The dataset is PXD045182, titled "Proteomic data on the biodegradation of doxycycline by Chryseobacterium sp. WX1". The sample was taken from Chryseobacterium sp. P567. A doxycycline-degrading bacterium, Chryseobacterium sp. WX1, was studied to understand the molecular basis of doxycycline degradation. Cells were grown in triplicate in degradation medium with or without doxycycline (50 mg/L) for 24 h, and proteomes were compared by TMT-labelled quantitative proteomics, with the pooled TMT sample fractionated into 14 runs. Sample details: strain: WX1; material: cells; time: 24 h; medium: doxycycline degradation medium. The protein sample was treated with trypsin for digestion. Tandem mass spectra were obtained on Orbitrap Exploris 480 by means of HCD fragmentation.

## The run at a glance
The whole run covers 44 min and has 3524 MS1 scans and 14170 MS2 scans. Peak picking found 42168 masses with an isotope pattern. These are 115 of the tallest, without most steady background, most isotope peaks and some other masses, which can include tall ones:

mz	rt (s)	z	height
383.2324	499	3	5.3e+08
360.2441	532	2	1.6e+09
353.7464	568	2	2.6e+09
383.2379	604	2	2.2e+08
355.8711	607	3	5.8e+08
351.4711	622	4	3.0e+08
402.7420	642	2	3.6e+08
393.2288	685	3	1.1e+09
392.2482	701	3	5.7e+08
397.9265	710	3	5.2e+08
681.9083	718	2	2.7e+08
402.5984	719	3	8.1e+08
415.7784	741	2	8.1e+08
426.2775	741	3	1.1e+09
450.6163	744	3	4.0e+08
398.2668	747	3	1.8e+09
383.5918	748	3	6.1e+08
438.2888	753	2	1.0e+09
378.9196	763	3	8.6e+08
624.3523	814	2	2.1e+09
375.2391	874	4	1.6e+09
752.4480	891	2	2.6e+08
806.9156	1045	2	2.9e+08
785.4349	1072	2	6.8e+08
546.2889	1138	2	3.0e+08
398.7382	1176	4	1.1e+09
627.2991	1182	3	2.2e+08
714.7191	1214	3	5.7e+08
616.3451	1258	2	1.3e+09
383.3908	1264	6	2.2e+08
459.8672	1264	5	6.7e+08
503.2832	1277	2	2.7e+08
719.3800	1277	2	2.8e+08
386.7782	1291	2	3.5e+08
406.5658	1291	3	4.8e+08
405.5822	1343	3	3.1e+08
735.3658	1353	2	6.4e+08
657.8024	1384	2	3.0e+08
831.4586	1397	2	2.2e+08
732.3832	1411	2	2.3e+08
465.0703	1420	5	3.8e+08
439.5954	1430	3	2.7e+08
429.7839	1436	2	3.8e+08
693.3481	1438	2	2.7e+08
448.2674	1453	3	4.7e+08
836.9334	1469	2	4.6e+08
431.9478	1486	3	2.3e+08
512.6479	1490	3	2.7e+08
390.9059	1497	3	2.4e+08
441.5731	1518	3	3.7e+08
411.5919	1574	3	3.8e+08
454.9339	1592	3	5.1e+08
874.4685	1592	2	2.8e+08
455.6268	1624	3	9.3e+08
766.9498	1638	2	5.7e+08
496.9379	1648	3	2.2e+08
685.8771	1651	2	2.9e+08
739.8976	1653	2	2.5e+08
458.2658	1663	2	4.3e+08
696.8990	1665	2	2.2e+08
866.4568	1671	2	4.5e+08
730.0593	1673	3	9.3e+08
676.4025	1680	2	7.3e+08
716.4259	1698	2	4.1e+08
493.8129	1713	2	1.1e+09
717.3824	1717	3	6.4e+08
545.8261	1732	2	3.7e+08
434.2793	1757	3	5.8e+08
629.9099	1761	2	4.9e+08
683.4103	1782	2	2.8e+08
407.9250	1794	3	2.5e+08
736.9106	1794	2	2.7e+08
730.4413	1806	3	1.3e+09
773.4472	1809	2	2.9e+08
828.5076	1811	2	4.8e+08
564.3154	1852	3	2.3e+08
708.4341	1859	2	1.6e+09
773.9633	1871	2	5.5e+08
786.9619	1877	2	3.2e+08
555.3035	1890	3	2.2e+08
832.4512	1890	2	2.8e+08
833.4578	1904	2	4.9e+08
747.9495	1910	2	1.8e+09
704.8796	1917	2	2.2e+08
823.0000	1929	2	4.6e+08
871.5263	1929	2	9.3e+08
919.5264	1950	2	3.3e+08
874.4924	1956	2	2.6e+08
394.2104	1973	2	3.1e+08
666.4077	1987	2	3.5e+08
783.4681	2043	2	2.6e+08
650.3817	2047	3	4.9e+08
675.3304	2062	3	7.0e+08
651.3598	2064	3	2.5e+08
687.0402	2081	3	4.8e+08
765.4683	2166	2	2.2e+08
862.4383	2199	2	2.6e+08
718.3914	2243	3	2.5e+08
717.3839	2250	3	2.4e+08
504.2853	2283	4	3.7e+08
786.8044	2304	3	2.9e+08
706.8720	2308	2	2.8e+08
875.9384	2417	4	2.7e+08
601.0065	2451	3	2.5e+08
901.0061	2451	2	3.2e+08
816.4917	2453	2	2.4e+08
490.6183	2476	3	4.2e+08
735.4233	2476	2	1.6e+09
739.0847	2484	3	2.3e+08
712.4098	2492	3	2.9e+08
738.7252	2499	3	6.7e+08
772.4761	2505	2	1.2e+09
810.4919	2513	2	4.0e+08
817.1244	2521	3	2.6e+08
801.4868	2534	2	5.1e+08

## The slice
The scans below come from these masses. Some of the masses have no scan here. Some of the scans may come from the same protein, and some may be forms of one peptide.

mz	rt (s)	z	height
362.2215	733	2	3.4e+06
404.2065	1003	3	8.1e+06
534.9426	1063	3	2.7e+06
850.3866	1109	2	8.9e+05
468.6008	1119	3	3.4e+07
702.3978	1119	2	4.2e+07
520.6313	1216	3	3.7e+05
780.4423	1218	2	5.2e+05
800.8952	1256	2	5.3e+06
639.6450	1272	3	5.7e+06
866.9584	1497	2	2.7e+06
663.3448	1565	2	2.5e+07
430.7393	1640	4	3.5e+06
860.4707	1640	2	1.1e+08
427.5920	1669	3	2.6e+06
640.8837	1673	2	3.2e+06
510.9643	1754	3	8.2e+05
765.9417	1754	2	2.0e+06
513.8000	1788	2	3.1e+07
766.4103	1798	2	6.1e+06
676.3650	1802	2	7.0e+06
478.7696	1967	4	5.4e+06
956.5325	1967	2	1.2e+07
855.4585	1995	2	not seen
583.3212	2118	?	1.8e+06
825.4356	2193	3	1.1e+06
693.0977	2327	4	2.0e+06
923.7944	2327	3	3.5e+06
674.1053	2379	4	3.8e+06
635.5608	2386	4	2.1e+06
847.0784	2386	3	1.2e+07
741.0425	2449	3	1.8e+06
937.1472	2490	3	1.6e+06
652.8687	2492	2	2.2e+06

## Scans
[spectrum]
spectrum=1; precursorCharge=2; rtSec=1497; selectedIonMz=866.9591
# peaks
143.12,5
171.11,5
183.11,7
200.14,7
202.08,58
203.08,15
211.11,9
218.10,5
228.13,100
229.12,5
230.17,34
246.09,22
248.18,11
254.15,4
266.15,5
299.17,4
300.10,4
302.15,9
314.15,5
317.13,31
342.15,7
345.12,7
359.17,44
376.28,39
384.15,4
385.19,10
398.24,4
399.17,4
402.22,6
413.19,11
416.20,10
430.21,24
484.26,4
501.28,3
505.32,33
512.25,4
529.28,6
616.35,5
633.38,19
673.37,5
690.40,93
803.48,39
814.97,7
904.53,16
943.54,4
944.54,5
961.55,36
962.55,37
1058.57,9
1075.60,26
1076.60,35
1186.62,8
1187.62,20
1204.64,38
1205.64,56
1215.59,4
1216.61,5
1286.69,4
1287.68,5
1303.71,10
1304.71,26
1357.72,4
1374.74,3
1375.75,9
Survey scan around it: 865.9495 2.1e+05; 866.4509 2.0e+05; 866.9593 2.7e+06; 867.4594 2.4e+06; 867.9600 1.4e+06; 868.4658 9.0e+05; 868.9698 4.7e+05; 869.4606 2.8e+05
Suggested sequence: LNMAVENGTLGQEK(tmt) (confidence 99%)
Assignments: 143.12 int AV-CO | 171.11 int AV | 200.14 a2 | 203.08 int MA | 211.11 b2-NH3 | 218.10 int NM-CO | 228.13 b2 | 229.12 int VE | 230.17 tag ion | 246.09 int NM | 299.17 int LGQ | 302.15 int MAV | 317.13 int NMA | 342.15 b3-NH3 | 359.17 b3 | 376.28 y1 | 402.22 a4 | 413.19 b4-NH3 | 416.20 int NMAV | 430.21 b4 | 501.28 a5 | 505.32 y2 | 512.25 b5-NH3 | 529.28 b5 | 616.35 y3-NH3 | 633.38 y3 | 673.37 y4-NH3 | 690.40 y4 | 803.48 y5 | 904.53 y6 | 943.54 y7-H2O | 961.55 y7 | 962.55 y7 isotope | 1058.57 y8-NH3 | 1075.60 y8 | 1186.62 y9-H2O | 1187.62 y9-NH3 | 1204.64 y9 | 1205.64 y9 isotope | 1303.71 y10 | 1357.72 y11-NH3 | 1374.74 y11

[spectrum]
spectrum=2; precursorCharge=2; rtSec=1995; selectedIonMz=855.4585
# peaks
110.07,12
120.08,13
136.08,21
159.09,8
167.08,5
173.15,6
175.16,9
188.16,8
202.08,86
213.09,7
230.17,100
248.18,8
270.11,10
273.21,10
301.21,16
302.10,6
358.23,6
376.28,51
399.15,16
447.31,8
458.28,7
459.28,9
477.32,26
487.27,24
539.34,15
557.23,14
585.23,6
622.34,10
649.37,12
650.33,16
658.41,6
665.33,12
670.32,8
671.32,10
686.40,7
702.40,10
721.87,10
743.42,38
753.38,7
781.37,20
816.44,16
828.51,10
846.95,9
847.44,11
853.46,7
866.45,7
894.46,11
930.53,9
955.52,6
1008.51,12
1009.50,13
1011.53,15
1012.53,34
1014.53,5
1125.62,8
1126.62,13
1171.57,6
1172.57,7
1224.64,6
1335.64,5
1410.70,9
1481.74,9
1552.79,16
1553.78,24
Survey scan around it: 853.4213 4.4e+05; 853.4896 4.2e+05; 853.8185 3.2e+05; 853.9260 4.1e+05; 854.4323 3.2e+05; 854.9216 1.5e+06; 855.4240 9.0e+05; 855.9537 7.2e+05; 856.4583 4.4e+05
Suggested sequence: (tmt)-AGEYMINYYK(tmt) (confidence 90%)
Assignments: 136.08 immonium Y | 230.17 tag ion | 273.21 a1 | 301.21 b1 | 358.23 b2 | 376.28 y1 | 459.28 a3 | 487.27 b3 | 539.34 y2 | 702.40 y3 | 753.38 a5 | 781.37 b5 | 816.44 y4 | 894.46 b6 | 1008.51 b7 | 1009.50 b7 isotope | 1171.57 b8 | 1172.57 b8 isotope | 1335.64 y8-NH3

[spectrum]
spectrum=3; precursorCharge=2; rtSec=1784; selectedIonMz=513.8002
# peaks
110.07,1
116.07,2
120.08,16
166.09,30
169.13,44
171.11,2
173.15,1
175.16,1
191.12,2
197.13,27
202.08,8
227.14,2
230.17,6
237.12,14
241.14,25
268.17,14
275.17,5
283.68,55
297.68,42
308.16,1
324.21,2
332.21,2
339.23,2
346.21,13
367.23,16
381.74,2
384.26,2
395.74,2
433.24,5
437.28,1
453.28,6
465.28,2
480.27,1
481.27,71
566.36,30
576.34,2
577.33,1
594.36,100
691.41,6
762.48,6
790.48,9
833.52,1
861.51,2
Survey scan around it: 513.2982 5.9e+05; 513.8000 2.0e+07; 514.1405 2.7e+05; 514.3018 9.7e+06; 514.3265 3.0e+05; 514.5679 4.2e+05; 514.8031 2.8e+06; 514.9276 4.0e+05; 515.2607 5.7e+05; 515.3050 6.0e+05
Suggested sequence: (tmt)-HNIPVAF (confidence 99%)
Assignments: 110.07 immonium H | 120.08 immonium F | 166.09 y1 | 169.13 int PV-CO | 171.11 int VA | 197.13 int PV | 230.17 tag ion | 237.12 y2 | 268.17 int PVA | 339.23 a1 | 346.21 b4 2+ | 367.23 b1 | 395.74 b5 2+ | 433.24 y4 | 453.28 a2 | 481.27 b2 | 566.36 a3 | 576.34 b3-H2O | 577.33 b3-NH3 | 594.36 b3 | 691.41 b4 | 762.48 a5 | 790.48 b5 | 833.52 a6 | 861.51 b6

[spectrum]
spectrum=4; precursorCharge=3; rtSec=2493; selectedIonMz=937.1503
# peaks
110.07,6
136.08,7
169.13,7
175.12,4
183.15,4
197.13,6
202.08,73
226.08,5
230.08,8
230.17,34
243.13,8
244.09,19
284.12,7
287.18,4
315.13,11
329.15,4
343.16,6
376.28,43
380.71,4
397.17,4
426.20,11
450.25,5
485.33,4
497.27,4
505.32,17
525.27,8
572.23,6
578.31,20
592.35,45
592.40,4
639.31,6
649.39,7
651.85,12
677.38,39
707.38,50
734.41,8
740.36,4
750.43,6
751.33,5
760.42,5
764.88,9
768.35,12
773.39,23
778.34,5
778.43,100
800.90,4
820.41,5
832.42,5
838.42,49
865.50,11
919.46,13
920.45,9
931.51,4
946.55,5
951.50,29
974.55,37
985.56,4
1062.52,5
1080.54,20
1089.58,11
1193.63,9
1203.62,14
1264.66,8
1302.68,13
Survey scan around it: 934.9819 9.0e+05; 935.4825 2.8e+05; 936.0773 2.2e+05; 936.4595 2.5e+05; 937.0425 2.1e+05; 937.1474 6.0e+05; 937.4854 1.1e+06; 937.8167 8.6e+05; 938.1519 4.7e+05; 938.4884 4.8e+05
Suggested sequence: (tmt)-GYQVTPVN(deam)NVNEALELMDSEK(tmt) (confidence 95%) or (tmt)-GYQVTPVNN(deam)VNEALELMDSEK(tmt) (confidence 5%)
Assignments (top candidate): 136.08 immonium Y | 169.13 int PV-CO | 197.13 int PV | 226.08 int NE-H2O | 230.08 int N(deam)N | 230.17 tag ion | 243.13 int LE | 244.09 int NE | 315.13 int NEA | 329.15 int VN(deam)N | 343.16 int VNE | 376.28 y1 | 426.20 int PVN(deam)N | 450.25 b2 | 505.32 y2 | 525.27 int PVN(deam)NV | 578.31 b3 | 592.35 y3 | 639.31 int PVN(deam)NVN | 649.39 a4 | 677.38 b4 | 707.38 y4 | 750.43 a5 | 760.42 b5-H2O | 778.43 b5 | 820.41 y5-H2O | 838.42 y5 | 946.55 a7 | 951.50 y6 | 974.55 b7 | 1080.54 y7 | 1089.58 b8 | 1193.63 y8 | 1203.62 b9 | 1264.66 y9 | 1302.68 b10

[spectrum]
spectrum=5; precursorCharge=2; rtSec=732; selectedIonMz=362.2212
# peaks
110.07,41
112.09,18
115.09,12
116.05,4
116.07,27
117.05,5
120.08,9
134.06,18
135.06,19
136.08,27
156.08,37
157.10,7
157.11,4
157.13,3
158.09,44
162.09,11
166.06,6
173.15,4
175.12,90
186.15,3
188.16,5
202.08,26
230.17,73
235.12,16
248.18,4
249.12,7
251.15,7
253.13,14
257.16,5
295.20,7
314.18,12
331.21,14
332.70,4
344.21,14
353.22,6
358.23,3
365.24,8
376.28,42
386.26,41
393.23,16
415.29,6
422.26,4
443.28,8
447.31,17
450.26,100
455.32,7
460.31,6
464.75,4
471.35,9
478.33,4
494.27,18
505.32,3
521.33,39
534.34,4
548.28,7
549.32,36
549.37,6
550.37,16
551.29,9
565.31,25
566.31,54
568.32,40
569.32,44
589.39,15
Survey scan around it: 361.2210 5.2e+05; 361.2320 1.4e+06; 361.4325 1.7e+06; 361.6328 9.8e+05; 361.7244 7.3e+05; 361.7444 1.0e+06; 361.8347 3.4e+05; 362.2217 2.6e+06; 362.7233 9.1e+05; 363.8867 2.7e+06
Suggested sequence: no reliable match

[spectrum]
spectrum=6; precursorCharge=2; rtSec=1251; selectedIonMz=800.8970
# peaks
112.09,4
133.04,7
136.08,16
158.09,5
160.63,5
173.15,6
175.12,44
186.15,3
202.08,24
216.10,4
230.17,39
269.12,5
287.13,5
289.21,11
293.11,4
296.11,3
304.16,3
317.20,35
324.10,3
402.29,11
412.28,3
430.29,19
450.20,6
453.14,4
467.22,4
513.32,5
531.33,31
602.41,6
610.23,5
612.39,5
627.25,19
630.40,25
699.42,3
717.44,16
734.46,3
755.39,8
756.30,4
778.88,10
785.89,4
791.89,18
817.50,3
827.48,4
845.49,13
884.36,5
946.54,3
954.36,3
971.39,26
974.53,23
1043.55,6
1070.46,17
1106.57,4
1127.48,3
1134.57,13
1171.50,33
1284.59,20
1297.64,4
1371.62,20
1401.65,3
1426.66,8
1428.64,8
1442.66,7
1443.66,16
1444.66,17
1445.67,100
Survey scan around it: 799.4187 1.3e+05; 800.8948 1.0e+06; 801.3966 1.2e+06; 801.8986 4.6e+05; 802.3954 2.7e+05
Suggested sequence: (tmt)-SITVSQEC(cam)YER (confidence 99%)
Assignments: 112.09 immonium R-NH3 | 133.04 immonium C(cam) | 136.08 immonium Y | 158.09 y1-NH3 | 175.12 y1 | 216.10 int SQ | 230.17 tag ion | 287.13 y2-NH3 | 289.21 a1 | 293.11 int YE | 296.11 int C(cam)Y-CO | 304.16 y2 | 317.20 b1 | 324.10 int C(cam)Y | 402.29 a2 | 412.28 b2-H2O | 430.29 b2 | 450.20 y3-NH3 | 453.14 int EC(cam)Y | 467.22 y3 | 513.32 b3-H2O | 531.33 b3 | 602.41 a4 | 610.23 y4-NH3 | 612.39 b4-H2O | 627.25 y4 | 630.40 b4 | 699.42 b5-H2O | 717.44 b5 | 756.30 y5 | 791.89 prec-H2O 2+ | 817.50 a6 | 827.48 b6-H2O | 845.49 b6 | 884.36 y6 | 946.54 a7 | 954.36 y7-NH3 | 971.39 y7 | 974.53 b7 | 1070.46 y8 | 1106.57 a8 | 1134.57 b8 | 1171.50 y9 | 1284.59 y10 | 1297.64 b9 | 1426.66 b10

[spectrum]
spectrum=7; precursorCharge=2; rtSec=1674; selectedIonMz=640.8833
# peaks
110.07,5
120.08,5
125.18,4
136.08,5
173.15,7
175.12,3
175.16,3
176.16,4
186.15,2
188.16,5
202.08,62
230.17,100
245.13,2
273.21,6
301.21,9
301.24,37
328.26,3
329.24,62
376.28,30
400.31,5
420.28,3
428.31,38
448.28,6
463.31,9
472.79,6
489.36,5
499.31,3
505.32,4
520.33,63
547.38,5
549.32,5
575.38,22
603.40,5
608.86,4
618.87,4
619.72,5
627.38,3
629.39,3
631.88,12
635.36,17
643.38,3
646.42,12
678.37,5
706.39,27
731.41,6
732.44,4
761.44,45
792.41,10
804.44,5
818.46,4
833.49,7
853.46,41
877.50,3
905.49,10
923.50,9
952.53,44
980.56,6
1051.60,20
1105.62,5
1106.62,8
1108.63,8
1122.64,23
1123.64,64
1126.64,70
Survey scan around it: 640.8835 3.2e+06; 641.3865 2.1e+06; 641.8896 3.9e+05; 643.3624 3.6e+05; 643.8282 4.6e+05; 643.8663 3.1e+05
Suggested sequence: (tmt)-AFTENLK(tmt) (confidence 90%)
Assignments: 120.08 immonium F | 230.17 tag ion | 273.21 a1 | 301.21 b1 | 376.28 y1 | 420.28 a2 | 448.28 b2 | 489.36 y2 | 549.32 b3 | 603.40 y3 | 631.88 prec-H2O 2+ | 678.37 b4 | 732.44 y4 | 792.41 b5 | 833.49 y5 | 877.50 a6 | 905.49 b6 | 980.56 y6

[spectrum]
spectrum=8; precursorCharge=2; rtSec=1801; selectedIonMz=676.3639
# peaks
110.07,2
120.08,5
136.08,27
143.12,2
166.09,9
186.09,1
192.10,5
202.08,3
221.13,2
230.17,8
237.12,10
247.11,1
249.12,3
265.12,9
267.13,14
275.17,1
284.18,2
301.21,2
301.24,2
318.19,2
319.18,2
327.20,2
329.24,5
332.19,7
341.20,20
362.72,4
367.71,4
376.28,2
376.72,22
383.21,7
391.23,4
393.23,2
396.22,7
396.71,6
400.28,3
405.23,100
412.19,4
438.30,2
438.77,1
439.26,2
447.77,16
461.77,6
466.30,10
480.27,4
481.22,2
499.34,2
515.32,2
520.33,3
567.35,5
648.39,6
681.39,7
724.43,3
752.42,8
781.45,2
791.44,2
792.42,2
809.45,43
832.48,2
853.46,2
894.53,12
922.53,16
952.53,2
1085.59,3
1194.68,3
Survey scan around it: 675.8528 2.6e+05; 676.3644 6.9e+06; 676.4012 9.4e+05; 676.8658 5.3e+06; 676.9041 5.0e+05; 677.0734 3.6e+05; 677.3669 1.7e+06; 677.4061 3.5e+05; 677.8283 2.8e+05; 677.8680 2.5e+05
Suggested sequence: (tmt)-VHTNAGIYTF (confidence 99%)
Assignments: 110.07 immonium H | 120.08 immonium F | 136.08 immonium Y | 166.09 y1 | 186.09 int NA | 230.17 tag ion | 237.12 int YT-CO | 247.11 int YT-H2O | 249.12 y2-H2O | 265.12 int YT | 267.13 y2 | 301.24 a1 | 329.24 b1 | 367.71 b5-H2O 2+ | 376.72 b5 2+ | 396.22 b6-H2O 2+ | 396.71 b6-NH3 2+ | 405.23 b6 2+ | 412.19 y3-H2O | 438.30 a2 | 461.77 b7 2+ | 466.30 b2 | 567.35 b3 | 681.39 b4 | 724.43 a5 | 752.42 b5 | 781.45 a6 | 791.44 b6-H2O | 792.42 b6-NH3 | 809.45 b6 | 894.53 a7 | 922.53 b7 | 1085.59 b8

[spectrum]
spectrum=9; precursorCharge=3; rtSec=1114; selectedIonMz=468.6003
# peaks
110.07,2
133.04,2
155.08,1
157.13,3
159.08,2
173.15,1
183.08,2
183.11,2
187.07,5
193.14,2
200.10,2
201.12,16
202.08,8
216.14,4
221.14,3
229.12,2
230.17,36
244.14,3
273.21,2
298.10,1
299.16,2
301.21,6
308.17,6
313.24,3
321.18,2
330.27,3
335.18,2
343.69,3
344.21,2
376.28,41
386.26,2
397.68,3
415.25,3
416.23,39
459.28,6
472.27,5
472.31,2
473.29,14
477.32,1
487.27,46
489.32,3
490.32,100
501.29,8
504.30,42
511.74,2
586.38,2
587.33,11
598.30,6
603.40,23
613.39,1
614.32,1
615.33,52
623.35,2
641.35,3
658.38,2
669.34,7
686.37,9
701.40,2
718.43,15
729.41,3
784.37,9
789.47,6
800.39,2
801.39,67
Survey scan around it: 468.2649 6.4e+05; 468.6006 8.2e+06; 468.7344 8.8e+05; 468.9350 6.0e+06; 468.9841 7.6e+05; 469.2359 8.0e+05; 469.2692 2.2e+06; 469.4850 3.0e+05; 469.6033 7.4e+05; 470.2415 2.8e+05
Suggested sequence: (tmt)-ADAQADINK(tmt) (confidence 85%) or (tmt)-ADAQADLNK(tmt) (confidence 15%)
Assignments (top candidate): 159.08 int DA-CO | 187.07 int DA | 200.10 int AQ | 201.12 int DI-CO | 229.12 int DI | 230.17 tag ion | 273.21 a1 | 301.21 b1 | 376.28 y1 | 416.23 b2 | 459.28 a3 | 472.31 y2-H2O | 473.29 y2-NH3 | 487.27 b3 | 490.32 y2 | 586.38 y3-NH3 | 587.33 a4 | 598.30 b4-NH3 | 603.40 y3 | 615.33 b4 | 669.34 b5-NH3 | 686.37 b5 | 701.40 y4-NH3 | 718.43 y4 | 784.37 b6-NH3 | 789.47 y5 | 801.39 b6

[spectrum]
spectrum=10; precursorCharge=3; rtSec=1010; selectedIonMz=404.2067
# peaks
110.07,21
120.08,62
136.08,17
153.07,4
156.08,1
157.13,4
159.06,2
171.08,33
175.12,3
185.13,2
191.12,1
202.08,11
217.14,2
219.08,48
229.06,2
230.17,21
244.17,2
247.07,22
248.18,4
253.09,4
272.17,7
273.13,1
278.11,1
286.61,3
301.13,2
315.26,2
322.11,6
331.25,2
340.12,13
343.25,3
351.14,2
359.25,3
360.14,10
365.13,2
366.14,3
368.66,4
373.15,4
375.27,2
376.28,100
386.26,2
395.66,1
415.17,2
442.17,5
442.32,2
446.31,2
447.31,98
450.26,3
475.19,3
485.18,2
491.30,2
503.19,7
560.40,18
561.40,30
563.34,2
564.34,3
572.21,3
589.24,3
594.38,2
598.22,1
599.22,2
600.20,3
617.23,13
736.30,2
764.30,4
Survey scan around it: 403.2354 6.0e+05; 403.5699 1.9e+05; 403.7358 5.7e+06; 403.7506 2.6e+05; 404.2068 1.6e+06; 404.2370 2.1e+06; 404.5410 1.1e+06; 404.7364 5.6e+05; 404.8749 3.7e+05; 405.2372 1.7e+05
Suggested sequence: SDHYNFAK(tmt) (confidence 99%)
Assignments: 110.07 immonium H | 120.08 immonium F | 136.08 immonium Y | 230.17 tag ion | 253.09 int DH | 273.13 int HY-CO | 278.11 int YN | 301.13 int HY | 322.11 b3-H2O | 340.12 b3 | 359.25 y1-NH3 | 376.28 y1 | 415.17 int HYN | 447.31 y2 | 475.19 a4 | 485.18 b4-H2O | 503.19 b4 | 589.24 a5 | 594.38 y3 | 599.22 b5-H2O | 600.20 b5-NH3 | 617.23 b5 | 736.30 a6 | 764.30 b6

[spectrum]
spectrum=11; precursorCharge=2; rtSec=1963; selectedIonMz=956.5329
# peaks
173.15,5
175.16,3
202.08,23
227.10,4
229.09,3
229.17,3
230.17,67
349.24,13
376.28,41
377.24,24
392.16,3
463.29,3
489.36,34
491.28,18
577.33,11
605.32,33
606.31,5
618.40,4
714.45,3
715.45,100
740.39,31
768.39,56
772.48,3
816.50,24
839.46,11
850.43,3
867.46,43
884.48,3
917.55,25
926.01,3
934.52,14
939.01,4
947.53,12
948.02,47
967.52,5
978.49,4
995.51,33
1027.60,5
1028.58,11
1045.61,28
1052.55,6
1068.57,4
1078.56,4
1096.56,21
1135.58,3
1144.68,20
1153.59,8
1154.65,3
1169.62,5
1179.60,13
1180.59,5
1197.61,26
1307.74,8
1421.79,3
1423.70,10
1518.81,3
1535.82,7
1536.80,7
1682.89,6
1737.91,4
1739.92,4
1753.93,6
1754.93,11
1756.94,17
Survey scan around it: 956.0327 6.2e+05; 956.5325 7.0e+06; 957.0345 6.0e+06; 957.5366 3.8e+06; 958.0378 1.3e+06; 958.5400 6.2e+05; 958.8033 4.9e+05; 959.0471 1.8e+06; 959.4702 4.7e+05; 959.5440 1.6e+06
Suggested sequence: (tmt)-FNNYVQTTPELK(tmt) (confidence 99%)
Assignments: 227.10 int PE | 229.09 int NN | 230.17 tag ion | 349.24 a1 | 376.28 y1 | 377.24 b1 | 392.16 int NNY | 463.29 a2 | 489.36 y2 | 491.28 b2 | 577.33 a3 | 605.32 b3 | 618.40 y3 | 715.45 y4 | 740.39 a4 | 768.39 b4 | 816.50 y5 | 839.46 a5 | 850.43 b5-NH3 | 867.46 b5 | 917.55 y6 | 947.53 prec-H2O 2+ | 948.02 prec-NH3 2+ | 967.52 a6 | 978.49 b6-NH3 | 995.51 b6 | 1027.60 y7-H2O | 1028.58 y7-NH3 | 1045.61 y7 | 1068.57 a7 | 1078.56 b7-H2O | 1096.56 b7 | 1144.68 y8 | 1169.62 a8 | 1179.60 b8-H2O | 1180.59 b8-NH3 | 1197.61 b8 | 1307.74 y9 | 1421.79 y10 | 1423.70 b10 | 1535.82 y11

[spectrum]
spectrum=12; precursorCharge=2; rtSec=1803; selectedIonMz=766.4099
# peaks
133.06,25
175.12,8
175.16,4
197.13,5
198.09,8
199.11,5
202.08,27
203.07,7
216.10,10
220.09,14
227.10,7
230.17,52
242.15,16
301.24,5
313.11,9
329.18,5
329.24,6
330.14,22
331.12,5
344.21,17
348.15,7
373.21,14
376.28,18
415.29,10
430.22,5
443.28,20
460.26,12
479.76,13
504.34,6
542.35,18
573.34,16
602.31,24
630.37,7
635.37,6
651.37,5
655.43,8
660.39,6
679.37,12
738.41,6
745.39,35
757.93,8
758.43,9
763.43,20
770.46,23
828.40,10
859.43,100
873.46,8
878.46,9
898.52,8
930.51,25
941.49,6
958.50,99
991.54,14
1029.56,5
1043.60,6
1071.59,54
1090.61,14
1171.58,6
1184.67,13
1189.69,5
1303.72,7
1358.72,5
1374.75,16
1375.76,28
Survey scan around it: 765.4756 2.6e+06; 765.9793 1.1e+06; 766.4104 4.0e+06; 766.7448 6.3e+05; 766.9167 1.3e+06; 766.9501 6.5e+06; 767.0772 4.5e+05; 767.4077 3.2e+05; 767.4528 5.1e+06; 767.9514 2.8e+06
Suggested sequence: (tmt)-TEIGDNVIIQSN (confidence 99%)
Assignments: 133.06 y1 | 198.09 int QS-H2O | 203.07 y2-NH3 | 216.10 int QS | 220.09 y2 | 230.17 tag ion | 242.15 int IQ | 329.18 int IQS | 330.14 y3-H2O | 331.12 y3-NH3 | 348.15 y3 | 460.26 b2 | 573.34 b3 | 630.37 b4 | 745.39 b5 | 859.43 b6 | 930.51 a7 | 958.50 b7 | 1043.60 a8 | 1071.59 b8 | 1184.67 b9

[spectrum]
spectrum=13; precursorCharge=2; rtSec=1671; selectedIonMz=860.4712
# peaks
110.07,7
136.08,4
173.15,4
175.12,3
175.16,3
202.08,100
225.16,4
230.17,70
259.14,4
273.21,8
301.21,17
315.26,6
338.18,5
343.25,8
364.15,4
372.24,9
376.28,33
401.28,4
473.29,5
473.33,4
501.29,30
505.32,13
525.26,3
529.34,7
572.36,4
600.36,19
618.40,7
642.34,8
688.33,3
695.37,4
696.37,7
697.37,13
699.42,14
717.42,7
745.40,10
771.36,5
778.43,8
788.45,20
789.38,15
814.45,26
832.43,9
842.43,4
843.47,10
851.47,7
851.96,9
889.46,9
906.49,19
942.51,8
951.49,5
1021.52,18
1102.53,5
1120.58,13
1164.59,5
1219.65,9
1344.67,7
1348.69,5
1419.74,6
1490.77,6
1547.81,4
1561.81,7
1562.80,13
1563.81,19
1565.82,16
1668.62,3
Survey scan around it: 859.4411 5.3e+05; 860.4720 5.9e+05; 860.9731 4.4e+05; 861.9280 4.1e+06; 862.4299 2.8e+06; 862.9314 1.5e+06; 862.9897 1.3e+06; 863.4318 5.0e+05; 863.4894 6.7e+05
Suggested sequence: (tmt)-AAEVVDQC(cam)IEK(tmt) (confidence 99%)
Assignments: 230.17 tag ion | 273.21 a1 | 301.21 b1 | 372.24 b2 | 376.28 y1 | 473.29 a3 | 501.29 b3 | 505.32 y2 | 572.36 a4 | 600.36 b4 | 618.40 y3 | 699.42 b5 | 778.43 y4 | 814.45 b6 | 851.47 prec-H2O 2+ | 851.96 prec-NH3 2+ | 889.46 y5-NH3 | 906.49 y5 | 942.51 b7 | 1021.52 y6 | 1102.53 b8 | 1120.58 y7 | 1219.65 y8 | 1344.67 b10 | 1348.69 y9 | 1419.74 y10

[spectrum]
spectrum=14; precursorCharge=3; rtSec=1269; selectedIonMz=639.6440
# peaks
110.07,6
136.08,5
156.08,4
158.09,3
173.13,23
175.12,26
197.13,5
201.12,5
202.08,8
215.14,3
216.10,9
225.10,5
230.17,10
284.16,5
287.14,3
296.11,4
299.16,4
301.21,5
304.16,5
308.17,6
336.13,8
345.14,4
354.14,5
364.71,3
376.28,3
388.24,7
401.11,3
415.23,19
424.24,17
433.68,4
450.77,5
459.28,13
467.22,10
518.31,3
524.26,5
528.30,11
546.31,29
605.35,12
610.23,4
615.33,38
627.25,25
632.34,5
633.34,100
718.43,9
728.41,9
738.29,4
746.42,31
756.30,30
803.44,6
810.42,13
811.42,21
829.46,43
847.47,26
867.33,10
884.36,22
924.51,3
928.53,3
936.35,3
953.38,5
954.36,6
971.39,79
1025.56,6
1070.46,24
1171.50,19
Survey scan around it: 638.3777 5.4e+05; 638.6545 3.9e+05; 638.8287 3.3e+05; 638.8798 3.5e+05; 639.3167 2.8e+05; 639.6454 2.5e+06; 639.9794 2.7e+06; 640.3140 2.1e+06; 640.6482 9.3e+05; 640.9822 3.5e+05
Compared with scan 6, the neutral mass is about 316.13 Da heavier. Recurring here: scan 6's y2, y3, y4, y5, y6, y7, y8 and y9. Shifted by that mass: that scan's b1 to 633.34 (b5 here), b2 to 746.42 (b6 here), b3 to 847.47 (b7 here).
Suggested sequence: (tmt)-ASASSITVSQEC(cam)YER (confidence 99%)
Assignments: 136.08 immonium Y | 158.09 y1-NH3 | 173.13 int SI-CO | 175.12 y1 | 197.13 int IT-H2O | 201.12 int SI | 215.14 int IT | 216.10 int SQ | 230.17 tag ion | 287.14 y2-NH3 | 301.21 b1 | 304.16 y2 | 345.14 int SQE | 388.24 b2 | 433.68 y6-H2O 2+ | 459.28 b3 | 467.22 y3 | 518.31 a4 | 528.30 b4-H2O | 546.31 b4 | 605.35 a5 | 610.23 y4-NH3 | 615.33 b5-H2O | 627.25 y4 | 633.34 b5 | 718.43 a6 | 728.41 b6-H2O | 738.29 y5-H2O | 746.42 b6 | 756.30 y5 | 829.46 b7-H2O | 847.47 b7 | 867.33 y6-NH3 | 884.36 y6 | 928.53 b8-H2O | 953.38 y7-H2O | 954.36 y7-NH3 | 971.39 y7 | 1070.46 y8 | 1171.50 y9

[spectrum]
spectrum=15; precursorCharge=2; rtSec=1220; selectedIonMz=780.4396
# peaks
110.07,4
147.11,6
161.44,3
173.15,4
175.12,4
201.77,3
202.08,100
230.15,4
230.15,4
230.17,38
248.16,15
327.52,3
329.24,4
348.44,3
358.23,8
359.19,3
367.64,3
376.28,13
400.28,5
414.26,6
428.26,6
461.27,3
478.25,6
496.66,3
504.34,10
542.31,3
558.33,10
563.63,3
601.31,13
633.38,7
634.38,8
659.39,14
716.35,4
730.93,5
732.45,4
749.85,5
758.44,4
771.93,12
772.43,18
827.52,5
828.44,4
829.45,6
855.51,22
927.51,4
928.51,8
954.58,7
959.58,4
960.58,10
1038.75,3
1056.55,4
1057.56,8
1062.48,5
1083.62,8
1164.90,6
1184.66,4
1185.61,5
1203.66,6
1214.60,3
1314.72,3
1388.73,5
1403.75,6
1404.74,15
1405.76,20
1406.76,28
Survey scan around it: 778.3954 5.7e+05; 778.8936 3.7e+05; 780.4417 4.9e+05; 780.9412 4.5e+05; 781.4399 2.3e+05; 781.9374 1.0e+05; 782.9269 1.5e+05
Suggested sequence: (tmt)-QQDNLVEQK(tmt) (confidence 99%)
Assignments: 230.17 tag ion | 358.23 b1 | 376.28 y1 | 414.26 y5-H2O 2+ | 504.34 y2 | 601.31 b3 | 633.38 y3 | 732.45 y4 | 771.93 prec-NH3 2+ | 772.43 prec-NH3 2+ isotope | 827.52 y5-H2O | 828.44 b5 | 927.51 b6 | 959.58 y6 | 1056.55 b7 | 1057.56 y7-NH3 | 1184.66 y8-H2O

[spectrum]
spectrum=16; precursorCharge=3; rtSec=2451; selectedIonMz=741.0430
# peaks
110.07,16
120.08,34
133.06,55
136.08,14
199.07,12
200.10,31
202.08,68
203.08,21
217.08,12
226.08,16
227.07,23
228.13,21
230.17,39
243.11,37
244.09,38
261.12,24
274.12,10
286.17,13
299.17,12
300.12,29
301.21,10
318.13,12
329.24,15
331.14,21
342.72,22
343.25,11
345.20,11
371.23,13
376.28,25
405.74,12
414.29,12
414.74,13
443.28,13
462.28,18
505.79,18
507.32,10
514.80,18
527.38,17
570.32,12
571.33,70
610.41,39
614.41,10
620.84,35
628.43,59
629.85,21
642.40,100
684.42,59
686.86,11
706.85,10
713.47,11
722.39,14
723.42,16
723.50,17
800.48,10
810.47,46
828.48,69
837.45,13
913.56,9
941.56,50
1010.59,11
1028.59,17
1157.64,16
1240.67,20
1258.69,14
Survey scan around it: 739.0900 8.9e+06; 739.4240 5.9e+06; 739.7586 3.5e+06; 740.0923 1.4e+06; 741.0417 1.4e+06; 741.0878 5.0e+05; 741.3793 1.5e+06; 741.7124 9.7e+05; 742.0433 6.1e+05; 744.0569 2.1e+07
Suggested sequence: (tmt)-VNQIGSLSETMAAVQMAQN (confidence 99%)
Assignments: 133.06 y1 | 230.17 tag ion | 243.11 y2-H2O | 244.09 y2-NH3 | 261.12 y2 | 274.12 int MAA | 299.17 int QIG | 300.12 int SET-H2O | 318.13 int SET | 329.24 b1 | 331.14 int QMA | 371.23 int IGSL | 443.28 b2 | 571.33 b3 | 684.42 b4 | 800.48 a6 | 810.47 b6-H2O | 828.48 b6 | 913.56 a7 | 941.56 b7 | 1010.59 b8-H2O | 1028.59 b8 | 1157.64 b9 | 1240.67 b10-H2O | 1258.69 b10

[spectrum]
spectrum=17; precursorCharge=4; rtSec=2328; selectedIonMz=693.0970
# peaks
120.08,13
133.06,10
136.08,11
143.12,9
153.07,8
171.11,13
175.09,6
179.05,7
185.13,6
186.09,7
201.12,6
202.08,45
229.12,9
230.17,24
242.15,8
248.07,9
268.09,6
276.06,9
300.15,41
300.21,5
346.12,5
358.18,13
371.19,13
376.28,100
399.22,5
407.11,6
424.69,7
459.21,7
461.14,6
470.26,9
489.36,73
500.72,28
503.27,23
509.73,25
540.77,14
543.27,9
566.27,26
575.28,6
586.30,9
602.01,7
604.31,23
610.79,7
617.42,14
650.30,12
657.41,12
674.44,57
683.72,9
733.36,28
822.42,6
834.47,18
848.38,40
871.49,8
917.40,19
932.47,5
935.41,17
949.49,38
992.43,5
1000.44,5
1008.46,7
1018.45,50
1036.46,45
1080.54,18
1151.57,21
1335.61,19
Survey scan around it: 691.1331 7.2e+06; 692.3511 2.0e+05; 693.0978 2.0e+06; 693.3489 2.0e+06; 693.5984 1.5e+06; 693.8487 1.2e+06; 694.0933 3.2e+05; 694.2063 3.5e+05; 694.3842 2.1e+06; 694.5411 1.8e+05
Suggested sequence: (tmt)-SGETEDSTIADLAVAMN(deam)C(cam)GQIK(tmt) (confidence 99%)
Assignments: 143.12 int AV-CO | 171.11 int AV | 185.13 int IA | 186.09 int GQ | 201.12 int DL-CO | 229.12 int DL | 230.17 tag ion | 242.15 int QI | 248.07 int N(deam)C(cam)-CO | 276.06 int N(deam)C(cam) | 300.15 int IAD | 346.12 int TED | 371.19 int ADLA | 376.28 y1 | 399.22 int DLAV | 407.11 int MN(deam)C(cam) | 461.14 int N(deam)C(cam)GQ | 489.36 y2 | 503.27 b3 | 540.77 y7 2+ | 586.30 b4-H2O | 604.31 b4 | 617.42 y3 | 657.41 y4-NH3 | 674.44 y4 | 733.36 b5 | 834.47 y5 | 848.38 b6 | 917.40 b7-H2O | 932.47 y6-NH3 | 935.41 b7 | 949.49 y6 | 1008.46 a8 | 1018.45 b8-H2O | 1036.46 b8 | 1080.54 y7 | 1151.57 y8 | 1335.61 b11

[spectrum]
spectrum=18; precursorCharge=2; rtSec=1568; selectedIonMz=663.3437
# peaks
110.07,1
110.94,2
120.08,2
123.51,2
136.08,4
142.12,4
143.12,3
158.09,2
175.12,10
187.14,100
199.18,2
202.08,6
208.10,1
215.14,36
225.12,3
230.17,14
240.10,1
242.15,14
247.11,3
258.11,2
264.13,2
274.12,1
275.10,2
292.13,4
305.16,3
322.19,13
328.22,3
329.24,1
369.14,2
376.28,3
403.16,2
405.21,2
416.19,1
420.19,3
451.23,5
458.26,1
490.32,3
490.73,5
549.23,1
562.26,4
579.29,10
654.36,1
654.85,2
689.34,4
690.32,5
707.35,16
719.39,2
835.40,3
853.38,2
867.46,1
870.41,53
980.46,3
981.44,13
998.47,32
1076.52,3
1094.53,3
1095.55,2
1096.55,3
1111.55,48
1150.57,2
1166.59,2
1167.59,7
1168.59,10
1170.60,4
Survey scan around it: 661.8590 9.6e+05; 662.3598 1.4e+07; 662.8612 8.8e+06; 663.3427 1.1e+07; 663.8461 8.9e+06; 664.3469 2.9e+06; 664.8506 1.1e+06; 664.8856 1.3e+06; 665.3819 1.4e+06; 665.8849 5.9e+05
Suggested sequence: TILQYQQEFR (confidence 99%)
Assignments: 120.08 immonium F | 136.08 immonium Y | 158.09 y1-NH3 | 175.12 y1 | 187.14 a2 | 215.14 b2 | 240.10 int QE-H2O | 242.15 int LQ | 258.11 int QE | 264.13 int QY-CO | 292.13 int QY | 305.16 y2-NH3 | 322.19 y2 | 328.22 b3 | 405.21 int LQY | 420.19 int QYQ | 451.23 y3 | 490.73 y7-H2O 2+ | 549.23 int YQQE | 562.26 y4-NH3 | 579.29 y4 | 689.34 y5-H2O | 690.32 y5-NH3 | 707.35 y5 | 853.38 y6-NH3 | 870.41 y6 | 980.46 y7-H2O | 981.44 y7-NH3 | 998.47 y7 | 1094.53 y8-NH3 | 1111.55 y8

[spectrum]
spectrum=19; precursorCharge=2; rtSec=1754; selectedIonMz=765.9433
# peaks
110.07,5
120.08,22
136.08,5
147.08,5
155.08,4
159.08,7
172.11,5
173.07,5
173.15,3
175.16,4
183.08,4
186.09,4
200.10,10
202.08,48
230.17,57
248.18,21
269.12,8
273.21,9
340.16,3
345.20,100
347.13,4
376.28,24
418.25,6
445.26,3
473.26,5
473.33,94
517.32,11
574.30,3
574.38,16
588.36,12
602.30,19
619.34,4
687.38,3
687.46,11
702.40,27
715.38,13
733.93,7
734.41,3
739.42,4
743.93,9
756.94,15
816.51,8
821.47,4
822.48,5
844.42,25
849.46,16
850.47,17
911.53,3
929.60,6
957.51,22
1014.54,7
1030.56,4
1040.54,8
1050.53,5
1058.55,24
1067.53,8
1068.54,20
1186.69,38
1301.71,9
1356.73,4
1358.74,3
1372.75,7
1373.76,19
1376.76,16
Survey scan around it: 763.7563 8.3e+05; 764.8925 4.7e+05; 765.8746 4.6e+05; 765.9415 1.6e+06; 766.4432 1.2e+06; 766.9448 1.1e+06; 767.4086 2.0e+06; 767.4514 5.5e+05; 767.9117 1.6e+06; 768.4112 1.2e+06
Suggested sequence: (tmt)-N(deam)GAEIELTPK(tmt) (confidence 99%)
Assignments: 230.17 tag ion | 345.20 b1 | 376.28 y1 | 445.26 a3 | 473.26 b3 | 473.33 y2 | 574.30 a4 | 574.38 y3 | 602.30 b4 | 687.38 a5 | 687.46 y4 | 715.38 b5 | 756.94 prec-H2O 2+ | 816.51 y5 | 844.42 b6 | 957.51 b7 | 1030.56 a8 | 1040.54 b8-H2O | 1058.55 b8 | 1186.69 y9

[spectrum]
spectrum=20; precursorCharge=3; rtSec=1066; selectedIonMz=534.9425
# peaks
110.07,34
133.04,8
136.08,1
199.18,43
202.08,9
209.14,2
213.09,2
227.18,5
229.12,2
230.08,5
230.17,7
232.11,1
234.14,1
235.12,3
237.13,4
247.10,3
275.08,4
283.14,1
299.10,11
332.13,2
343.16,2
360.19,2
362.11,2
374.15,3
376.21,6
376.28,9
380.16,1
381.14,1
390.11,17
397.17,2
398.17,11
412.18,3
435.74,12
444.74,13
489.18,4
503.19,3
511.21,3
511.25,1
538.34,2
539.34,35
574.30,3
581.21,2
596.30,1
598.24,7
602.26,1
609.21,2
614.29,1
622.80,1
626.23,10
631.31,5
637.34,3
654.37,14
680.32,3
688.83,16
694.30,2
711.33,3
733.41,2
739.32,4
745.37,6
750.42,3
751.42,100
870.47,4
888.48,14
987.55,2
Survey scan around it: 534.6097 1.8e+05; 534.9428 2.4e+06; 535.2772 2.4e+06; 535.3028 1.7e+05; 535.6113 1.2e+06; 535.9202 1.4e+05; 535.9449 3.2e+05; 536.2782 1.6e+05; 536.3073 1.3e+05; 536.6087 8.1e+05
Suggested sequence: IIDNC(cam)VHPDYK(tmt) (confidence 99%)
Assignments: 110.07 immonium H | 133.04 immonium C(cam) | 136.08 immonium Y | 199.18 a2 | 209.14 int VH-CO | 213.09 int PD | 227.18 b2 | 229.12 int ID | 230.08 int DN | 230.17 tag ion | 235.12 int HP | 237.13 int VH | 275.08 int NC(cam) | 343.16 int IDN | 374.15 int NC(cam)V | 376.21 y4 2+ | 376.28 y1 | 390.11 int DNC(cam) | 397.17 int C(cam)VH | 435.74 y5-H2O 2+ | 444.74 y5 2+ | 489.18 int DNC(cam)V | 503.19 int IDNC(cam) | 511.21 int NC(cam)VH | 539.34 y2 | 574.30 y7 2+ | 622.80 y8-NH3 2+ | 631.31 y8 2+ | 637.34 y3-NH3 | 654.37 y3 | 680.32 y9-NH3 2+ | 688.83 y9 2+ | 733.41 y4-H2O | 745.37 y10 2+ | 751.42 y4 | 870.47 y5-H2O | 888.48 y5 | 987.55 y6

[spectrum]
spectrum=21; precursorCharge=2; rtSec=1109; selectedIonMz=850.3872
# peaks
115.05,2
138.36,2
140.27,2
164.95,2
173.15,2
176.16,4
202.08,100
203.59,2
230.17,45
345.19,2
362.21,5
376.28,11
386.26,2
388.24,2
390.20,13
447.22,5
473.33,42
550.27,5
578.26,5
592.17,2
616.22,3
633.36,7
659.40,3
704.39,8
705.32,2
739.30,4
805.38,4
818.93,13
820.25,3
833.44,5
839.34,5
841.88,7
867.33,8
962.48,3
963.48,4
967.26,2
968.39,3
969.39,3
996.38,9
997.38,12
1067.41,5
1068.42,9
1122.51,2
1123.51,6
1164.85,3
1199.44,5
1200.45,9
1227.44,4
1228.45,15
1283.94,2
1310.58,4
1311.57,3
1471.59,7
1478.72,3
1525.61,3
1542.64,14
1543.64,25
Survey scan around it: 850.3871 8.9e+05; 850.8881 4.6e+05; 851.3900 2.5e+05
Suggested sequence: (tmt)-C(cam)GMC(cam)EEAC(cam)PK(tmt) (confidence 99%)
Assignments: 230.17 tag ion | 362.21 a1 | 376.28 y1 | 390.20 b1 | 447.22 b2 | 473.33 y2 | 550.27 a3 | 578.26 b3 | 633.36 y3 | 704.39 y4 | 833.44 y5 | 839.34 a5 | 841.88 prec-NH3 2+ | 867.33 b5 | 962.48 y6 | 968.39 a6 | 969.39 a6 isotope | 996.38 b6 | 1067.41 b7 | 1122.51 y7 | 1199.44 a8 | 1227.44 b8 | 1310.58 y9

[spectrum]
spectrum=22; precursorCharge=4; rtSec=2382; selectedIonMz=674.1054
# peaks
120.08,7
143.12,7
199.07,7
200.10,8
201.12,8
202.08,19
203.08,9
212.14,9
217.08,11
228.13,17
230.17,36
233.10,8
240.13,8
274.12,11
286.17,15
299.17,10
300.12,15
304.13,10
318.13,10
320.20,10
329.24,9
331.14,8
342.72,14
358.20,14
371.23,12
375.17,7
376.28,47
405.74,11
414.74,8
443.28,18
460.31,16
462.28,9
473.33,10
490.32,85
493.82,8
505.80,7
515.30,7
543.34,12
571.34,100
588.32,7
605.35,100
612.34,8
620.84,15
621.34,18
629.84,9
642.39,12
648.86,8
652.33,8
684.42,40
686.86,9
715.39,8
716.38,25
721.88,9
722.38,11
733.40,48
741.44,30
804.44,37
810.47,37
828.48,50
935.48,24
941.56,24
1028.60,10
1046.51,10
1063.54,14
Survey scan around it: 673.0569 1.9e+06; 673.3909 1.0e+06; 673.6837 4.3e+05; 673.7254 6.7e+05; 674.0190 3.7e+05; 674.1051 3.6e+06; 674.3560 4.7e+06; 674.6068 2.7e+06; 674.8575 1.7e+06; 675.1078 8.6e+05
Compared with scan 16, the neutral mass is about 472.29 Da heavier. Shared peaks include that scan's b1, b2, b3, b4, b6, b7 and b8. Shifted by that mass: scan 16's y1 to 605.35 (y3 here), y2 to 733.40 (y4 here).
Suggested sequence: (tmt)-VNQIGSLSETMAAVQMAQN(deam)NK(tmt) (confidence 95%)
Assignments: 199.07 int SE-H2O | 200.10 int AQ | 201.12 int SL | 203.08 int MA | 217.08 int SE | 228.13 int VQ | 230.17 tag ion | 233.10 int TM | 274.12 int MAA | 299.17 int QIG | 300.12 int SET-H2O | 304.13 int TMA | 318.13 int SET | 329.24 b1 | 331.14 int QMA | 371.23 int IGSL | 375.17 int TMAA | 376.28 y1 | 443.28 b2 | 490.32 y2 | 543.34 a3 | 571.34 b3 | 588.32 y3-NH3 | 605.35 y3 | 684.42 b4 | 715.39 y4-H2O | 716.38 y4-NH3 | 733.40 y4 | 741.44 b5 | 804.44 y5 | 810.47 b6-H2O | 828.48 b6 | 935.48 y6 | 941.56 b7 | 1028.60 b8 | 1046.51 y7-NH3 | 1063.54 y7

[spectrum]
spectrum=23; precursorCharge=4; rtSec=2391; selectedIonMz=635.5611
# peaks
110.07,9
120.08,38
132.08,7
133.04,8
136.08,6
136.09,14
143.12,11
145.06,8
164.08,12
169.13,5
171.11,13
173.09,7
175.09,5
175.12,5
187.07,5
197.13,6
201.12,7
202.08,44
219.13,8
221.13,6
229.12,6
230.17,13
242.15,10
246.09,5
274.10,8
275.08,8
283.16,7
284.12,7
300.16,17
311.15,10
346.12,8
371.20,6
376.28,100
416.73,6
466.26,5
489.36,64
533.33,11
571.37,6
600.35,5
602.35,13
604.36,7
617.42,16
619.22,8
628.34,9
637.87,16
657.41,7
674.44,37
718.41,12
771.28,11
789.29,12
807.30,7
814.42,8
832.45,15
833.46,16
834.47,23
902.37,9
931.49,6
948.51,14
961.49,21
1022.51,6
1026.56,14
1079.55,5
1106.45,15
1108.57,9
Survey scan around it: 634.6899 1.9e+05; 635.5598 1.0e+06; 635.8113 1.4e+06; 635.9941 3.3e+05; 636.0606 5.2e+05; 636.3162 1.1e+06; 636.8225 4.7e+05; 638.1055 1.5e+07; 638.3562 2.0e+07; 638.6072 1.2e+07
Compared with scan 17, this peptide measures about 230.14 Da lighter. The peaks in common include scan 17's y1, y2, y3, y4 and y5.
Suggested sequence: SGETEDSTIADLAVAMNC(cam)GQIK(tmt) (confidence 99%)
Assignments: 133.04 immonium C(cam) | 143.12 int AV-CO | 145.06 b2 | 171.11 int AV | 187.07 int GE | 201.12 int DL-CO | 229.12 int DL | 230.17 tag ion | 242.15 int QI | 246.09 int MN | 274.10 b3 | 275.08 int NC(cam) | 300.16 int IAD | 346.12 int C(cam)GQ | 376.28 y1 | 489.36 y2 | 617.42 y3 | 619.22 b6 | 657.41 y4-NH3 | 674.44 y4 | 789.29 b8-H2O | 807.30 b8 | 834.47 y5 | 902.37 b9-H2O | 931.49 y6-NH3 | 948.51 y6 | 1079.55 y7 | 1106.45 b11

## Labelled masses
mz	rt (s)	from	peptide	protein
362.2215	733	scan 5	no label	-
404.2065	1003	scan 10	SDHYNFAK(tmt)	M28 family peptidase (A0A411DTE9)
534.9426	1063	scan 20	IIDNC(cam)VHPDYK(tmt)	Succinate CoA transferase (A0A411DQ81)
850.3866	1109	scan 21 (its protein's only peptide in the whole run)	(tmt)-C(cam)GMC(cam)EEAC(cam)PK(tmt)	nuoI (rests on one peptide)
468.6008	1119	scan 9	(tmt)-ADAQADINK(tmt)	Thioredoxin family protein (A0A411DKZ0)
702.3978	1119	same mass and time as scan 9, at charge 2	(tmt)-ADAQADINK(tmt)	Thioredoxin family protein (A0A411DKZ0)
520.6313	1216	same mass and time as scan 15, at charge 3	(tmt)-QQDNLVEQK(tmt)	PglZ domain-containing protein (A0A411DJM0)
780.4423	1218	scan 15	(tmt)-QQDNLVEQK(tmt)	PglZ domain-containing protein (A0A411DJM0)
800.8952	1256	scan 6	(tmt)-SITVSQEC(cam)YER	Succinate CoA transferase (A0A411DQ81)
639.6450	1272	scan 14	(tmt)-ASASSITVSQEC(cam)YER	Succinate CoA transferase (A0A411DQ81)
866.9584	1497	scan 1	LNMAVENGTLGQEK(tmt)	gpmI
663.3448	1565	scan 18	TILQYQQEFR	PglZ domain-containing protein (A0A411DJM0)
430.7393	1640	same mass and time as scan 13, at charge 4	(tmt)-AAEVVDQC(cam)IEK(tmt)	gpmI
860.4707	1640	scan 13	(tmt)-AAEVVDQC(cam)IEK(tmt)	gpmI
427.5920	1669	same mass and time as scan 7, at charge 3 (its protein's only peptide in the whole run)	(tmt)-AFTENLK(tmt)	a variant or close relative of DEAD/DEAH box helicase (A0A411DMS4) (rests on one peptide)
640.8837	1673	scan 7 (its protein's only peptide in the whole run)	(tmt)-AFTENLK(tmt)	a variant or close relative of DEAD/DEAH box helicase (A0A411DMS4) (rests on one peptide)
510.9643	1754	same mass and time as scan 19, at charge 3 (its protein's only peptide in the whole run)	(tmt)-N(deam)GAEIELTPK(tmt)	Response regulator transcription factor (A0A411DRH5) (rests on one peptide)
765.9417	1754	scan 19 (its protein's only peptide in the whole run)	(tmt)-N(deam)GAEIELTPK(tmt)	Response regulator transcription factor (A0A411DRH5) (rests on one peptide)
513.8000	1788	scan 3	(tmt)-HNIPVAF	M28 family peptidase (A0A411DTE9)
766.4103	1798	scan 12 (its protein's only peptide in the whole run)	(tmt)-TEIGDNVIIQSN	UDP-3-O-(3-hydroxymyristoyl)glucosamine N-acyltransferase (A0A411DJK5) (rests on one peptide)
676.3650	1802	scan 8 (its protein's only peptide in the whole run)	(tmt)-VHTNAGIYTF	Acyl-CoA thioesterase (A0A411DNX0) (rests on one peptide)
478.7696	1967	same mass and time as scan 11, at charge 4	(tmt)-FNNYVQTTPELK(tmt)	Thioredoxin family protein (A0A411DKZ0)
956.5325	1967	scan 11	(tmt)-FNNYVQTTPELK(tmt)	Thioredoxin family protein (A0A411DKZ0)
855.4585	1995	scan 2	(tmt)-AGEYMINYYK(tmt)	M28 family peptidase (A0A411DTE9)
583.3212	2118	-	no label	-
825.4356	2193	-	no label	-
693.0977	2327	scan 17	(tmt)-SGETEDSTIADLAVAMN(deam)C(cam)GQIK(tmt)	a variant or close relative of eno
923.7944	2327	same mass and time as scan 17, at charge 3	(tmt)-SGETEDSTIADLAVAMN(deam)C(cam)GQIK(tmt)	a variant or close relative of eno
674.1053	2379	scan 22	(tmt)-VNQIGSLSETMAAVQMAQN(deam)NK(tmt)	eno
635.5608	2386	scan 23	SGETEDSTIADLAVAMNC(cam)GQIK(tmt)	a variant or close relative of eno
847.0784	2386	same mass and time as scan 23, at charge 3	SGETEDSTIADLAVAMNC(cam)GQIK(tmt)	a variant or close relative of eno
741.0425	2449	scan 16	(tmt)-VNQIGSLSETMAAVQMAQN	eno
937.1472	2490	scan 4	(tmt)-GYQVTPVN(deam)NVNEALELMDSEK(tmt) (site uncertain)	PglZ domain-containing protein (A0A411DJM0)
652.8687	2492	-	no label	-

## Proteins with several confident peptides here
- Scans 1 and 13: 2 peptides of 2,3-bisphosphoglycerate-independent phosphoglycerate mutase (gpmI, A0A411DTC7, Chryseobacterium indologenes). These scans cover residues 81-94 and 419-429 of its 513 residues.
- Scans 2, 3 and 10: 3 peptides of M28 family peptidase (EU348_21680, A0A411DTE9, Chryseobacterium indologenes). These scans cover residues 76-85 and 282-296 of its 346 residues.
- Scans 4, 15 and 18: 3 peptides of PglZ domain-containing protein (EU348_04975, A0A411DJM0, Chryseobacterium indologenes). These scans cover residues 26-46 and 119-137 of its 514 residues.
- Scans 6, 14 and 20: 3 peptides of Succinate CoA transferase (EU348_15530, A0A411DQ81, Chryseobacterium indologenes). These scans cover residues 305-319 and 446-456 of its 503 residues.
- Scans 9 and 11: 2 peptides of Thioredoxin family protein (EU348_07575, A0A411DKZ0, Chryseobacterium indologenes). These scans cover residues 64-72 and 99-110 of its 190 residues.
- Scans 16, 17, 22 and 23: 3 peptides of Enolase (eno, A0AAD0YXQ1, Chryseobacterium indologenes) or of its close relatives.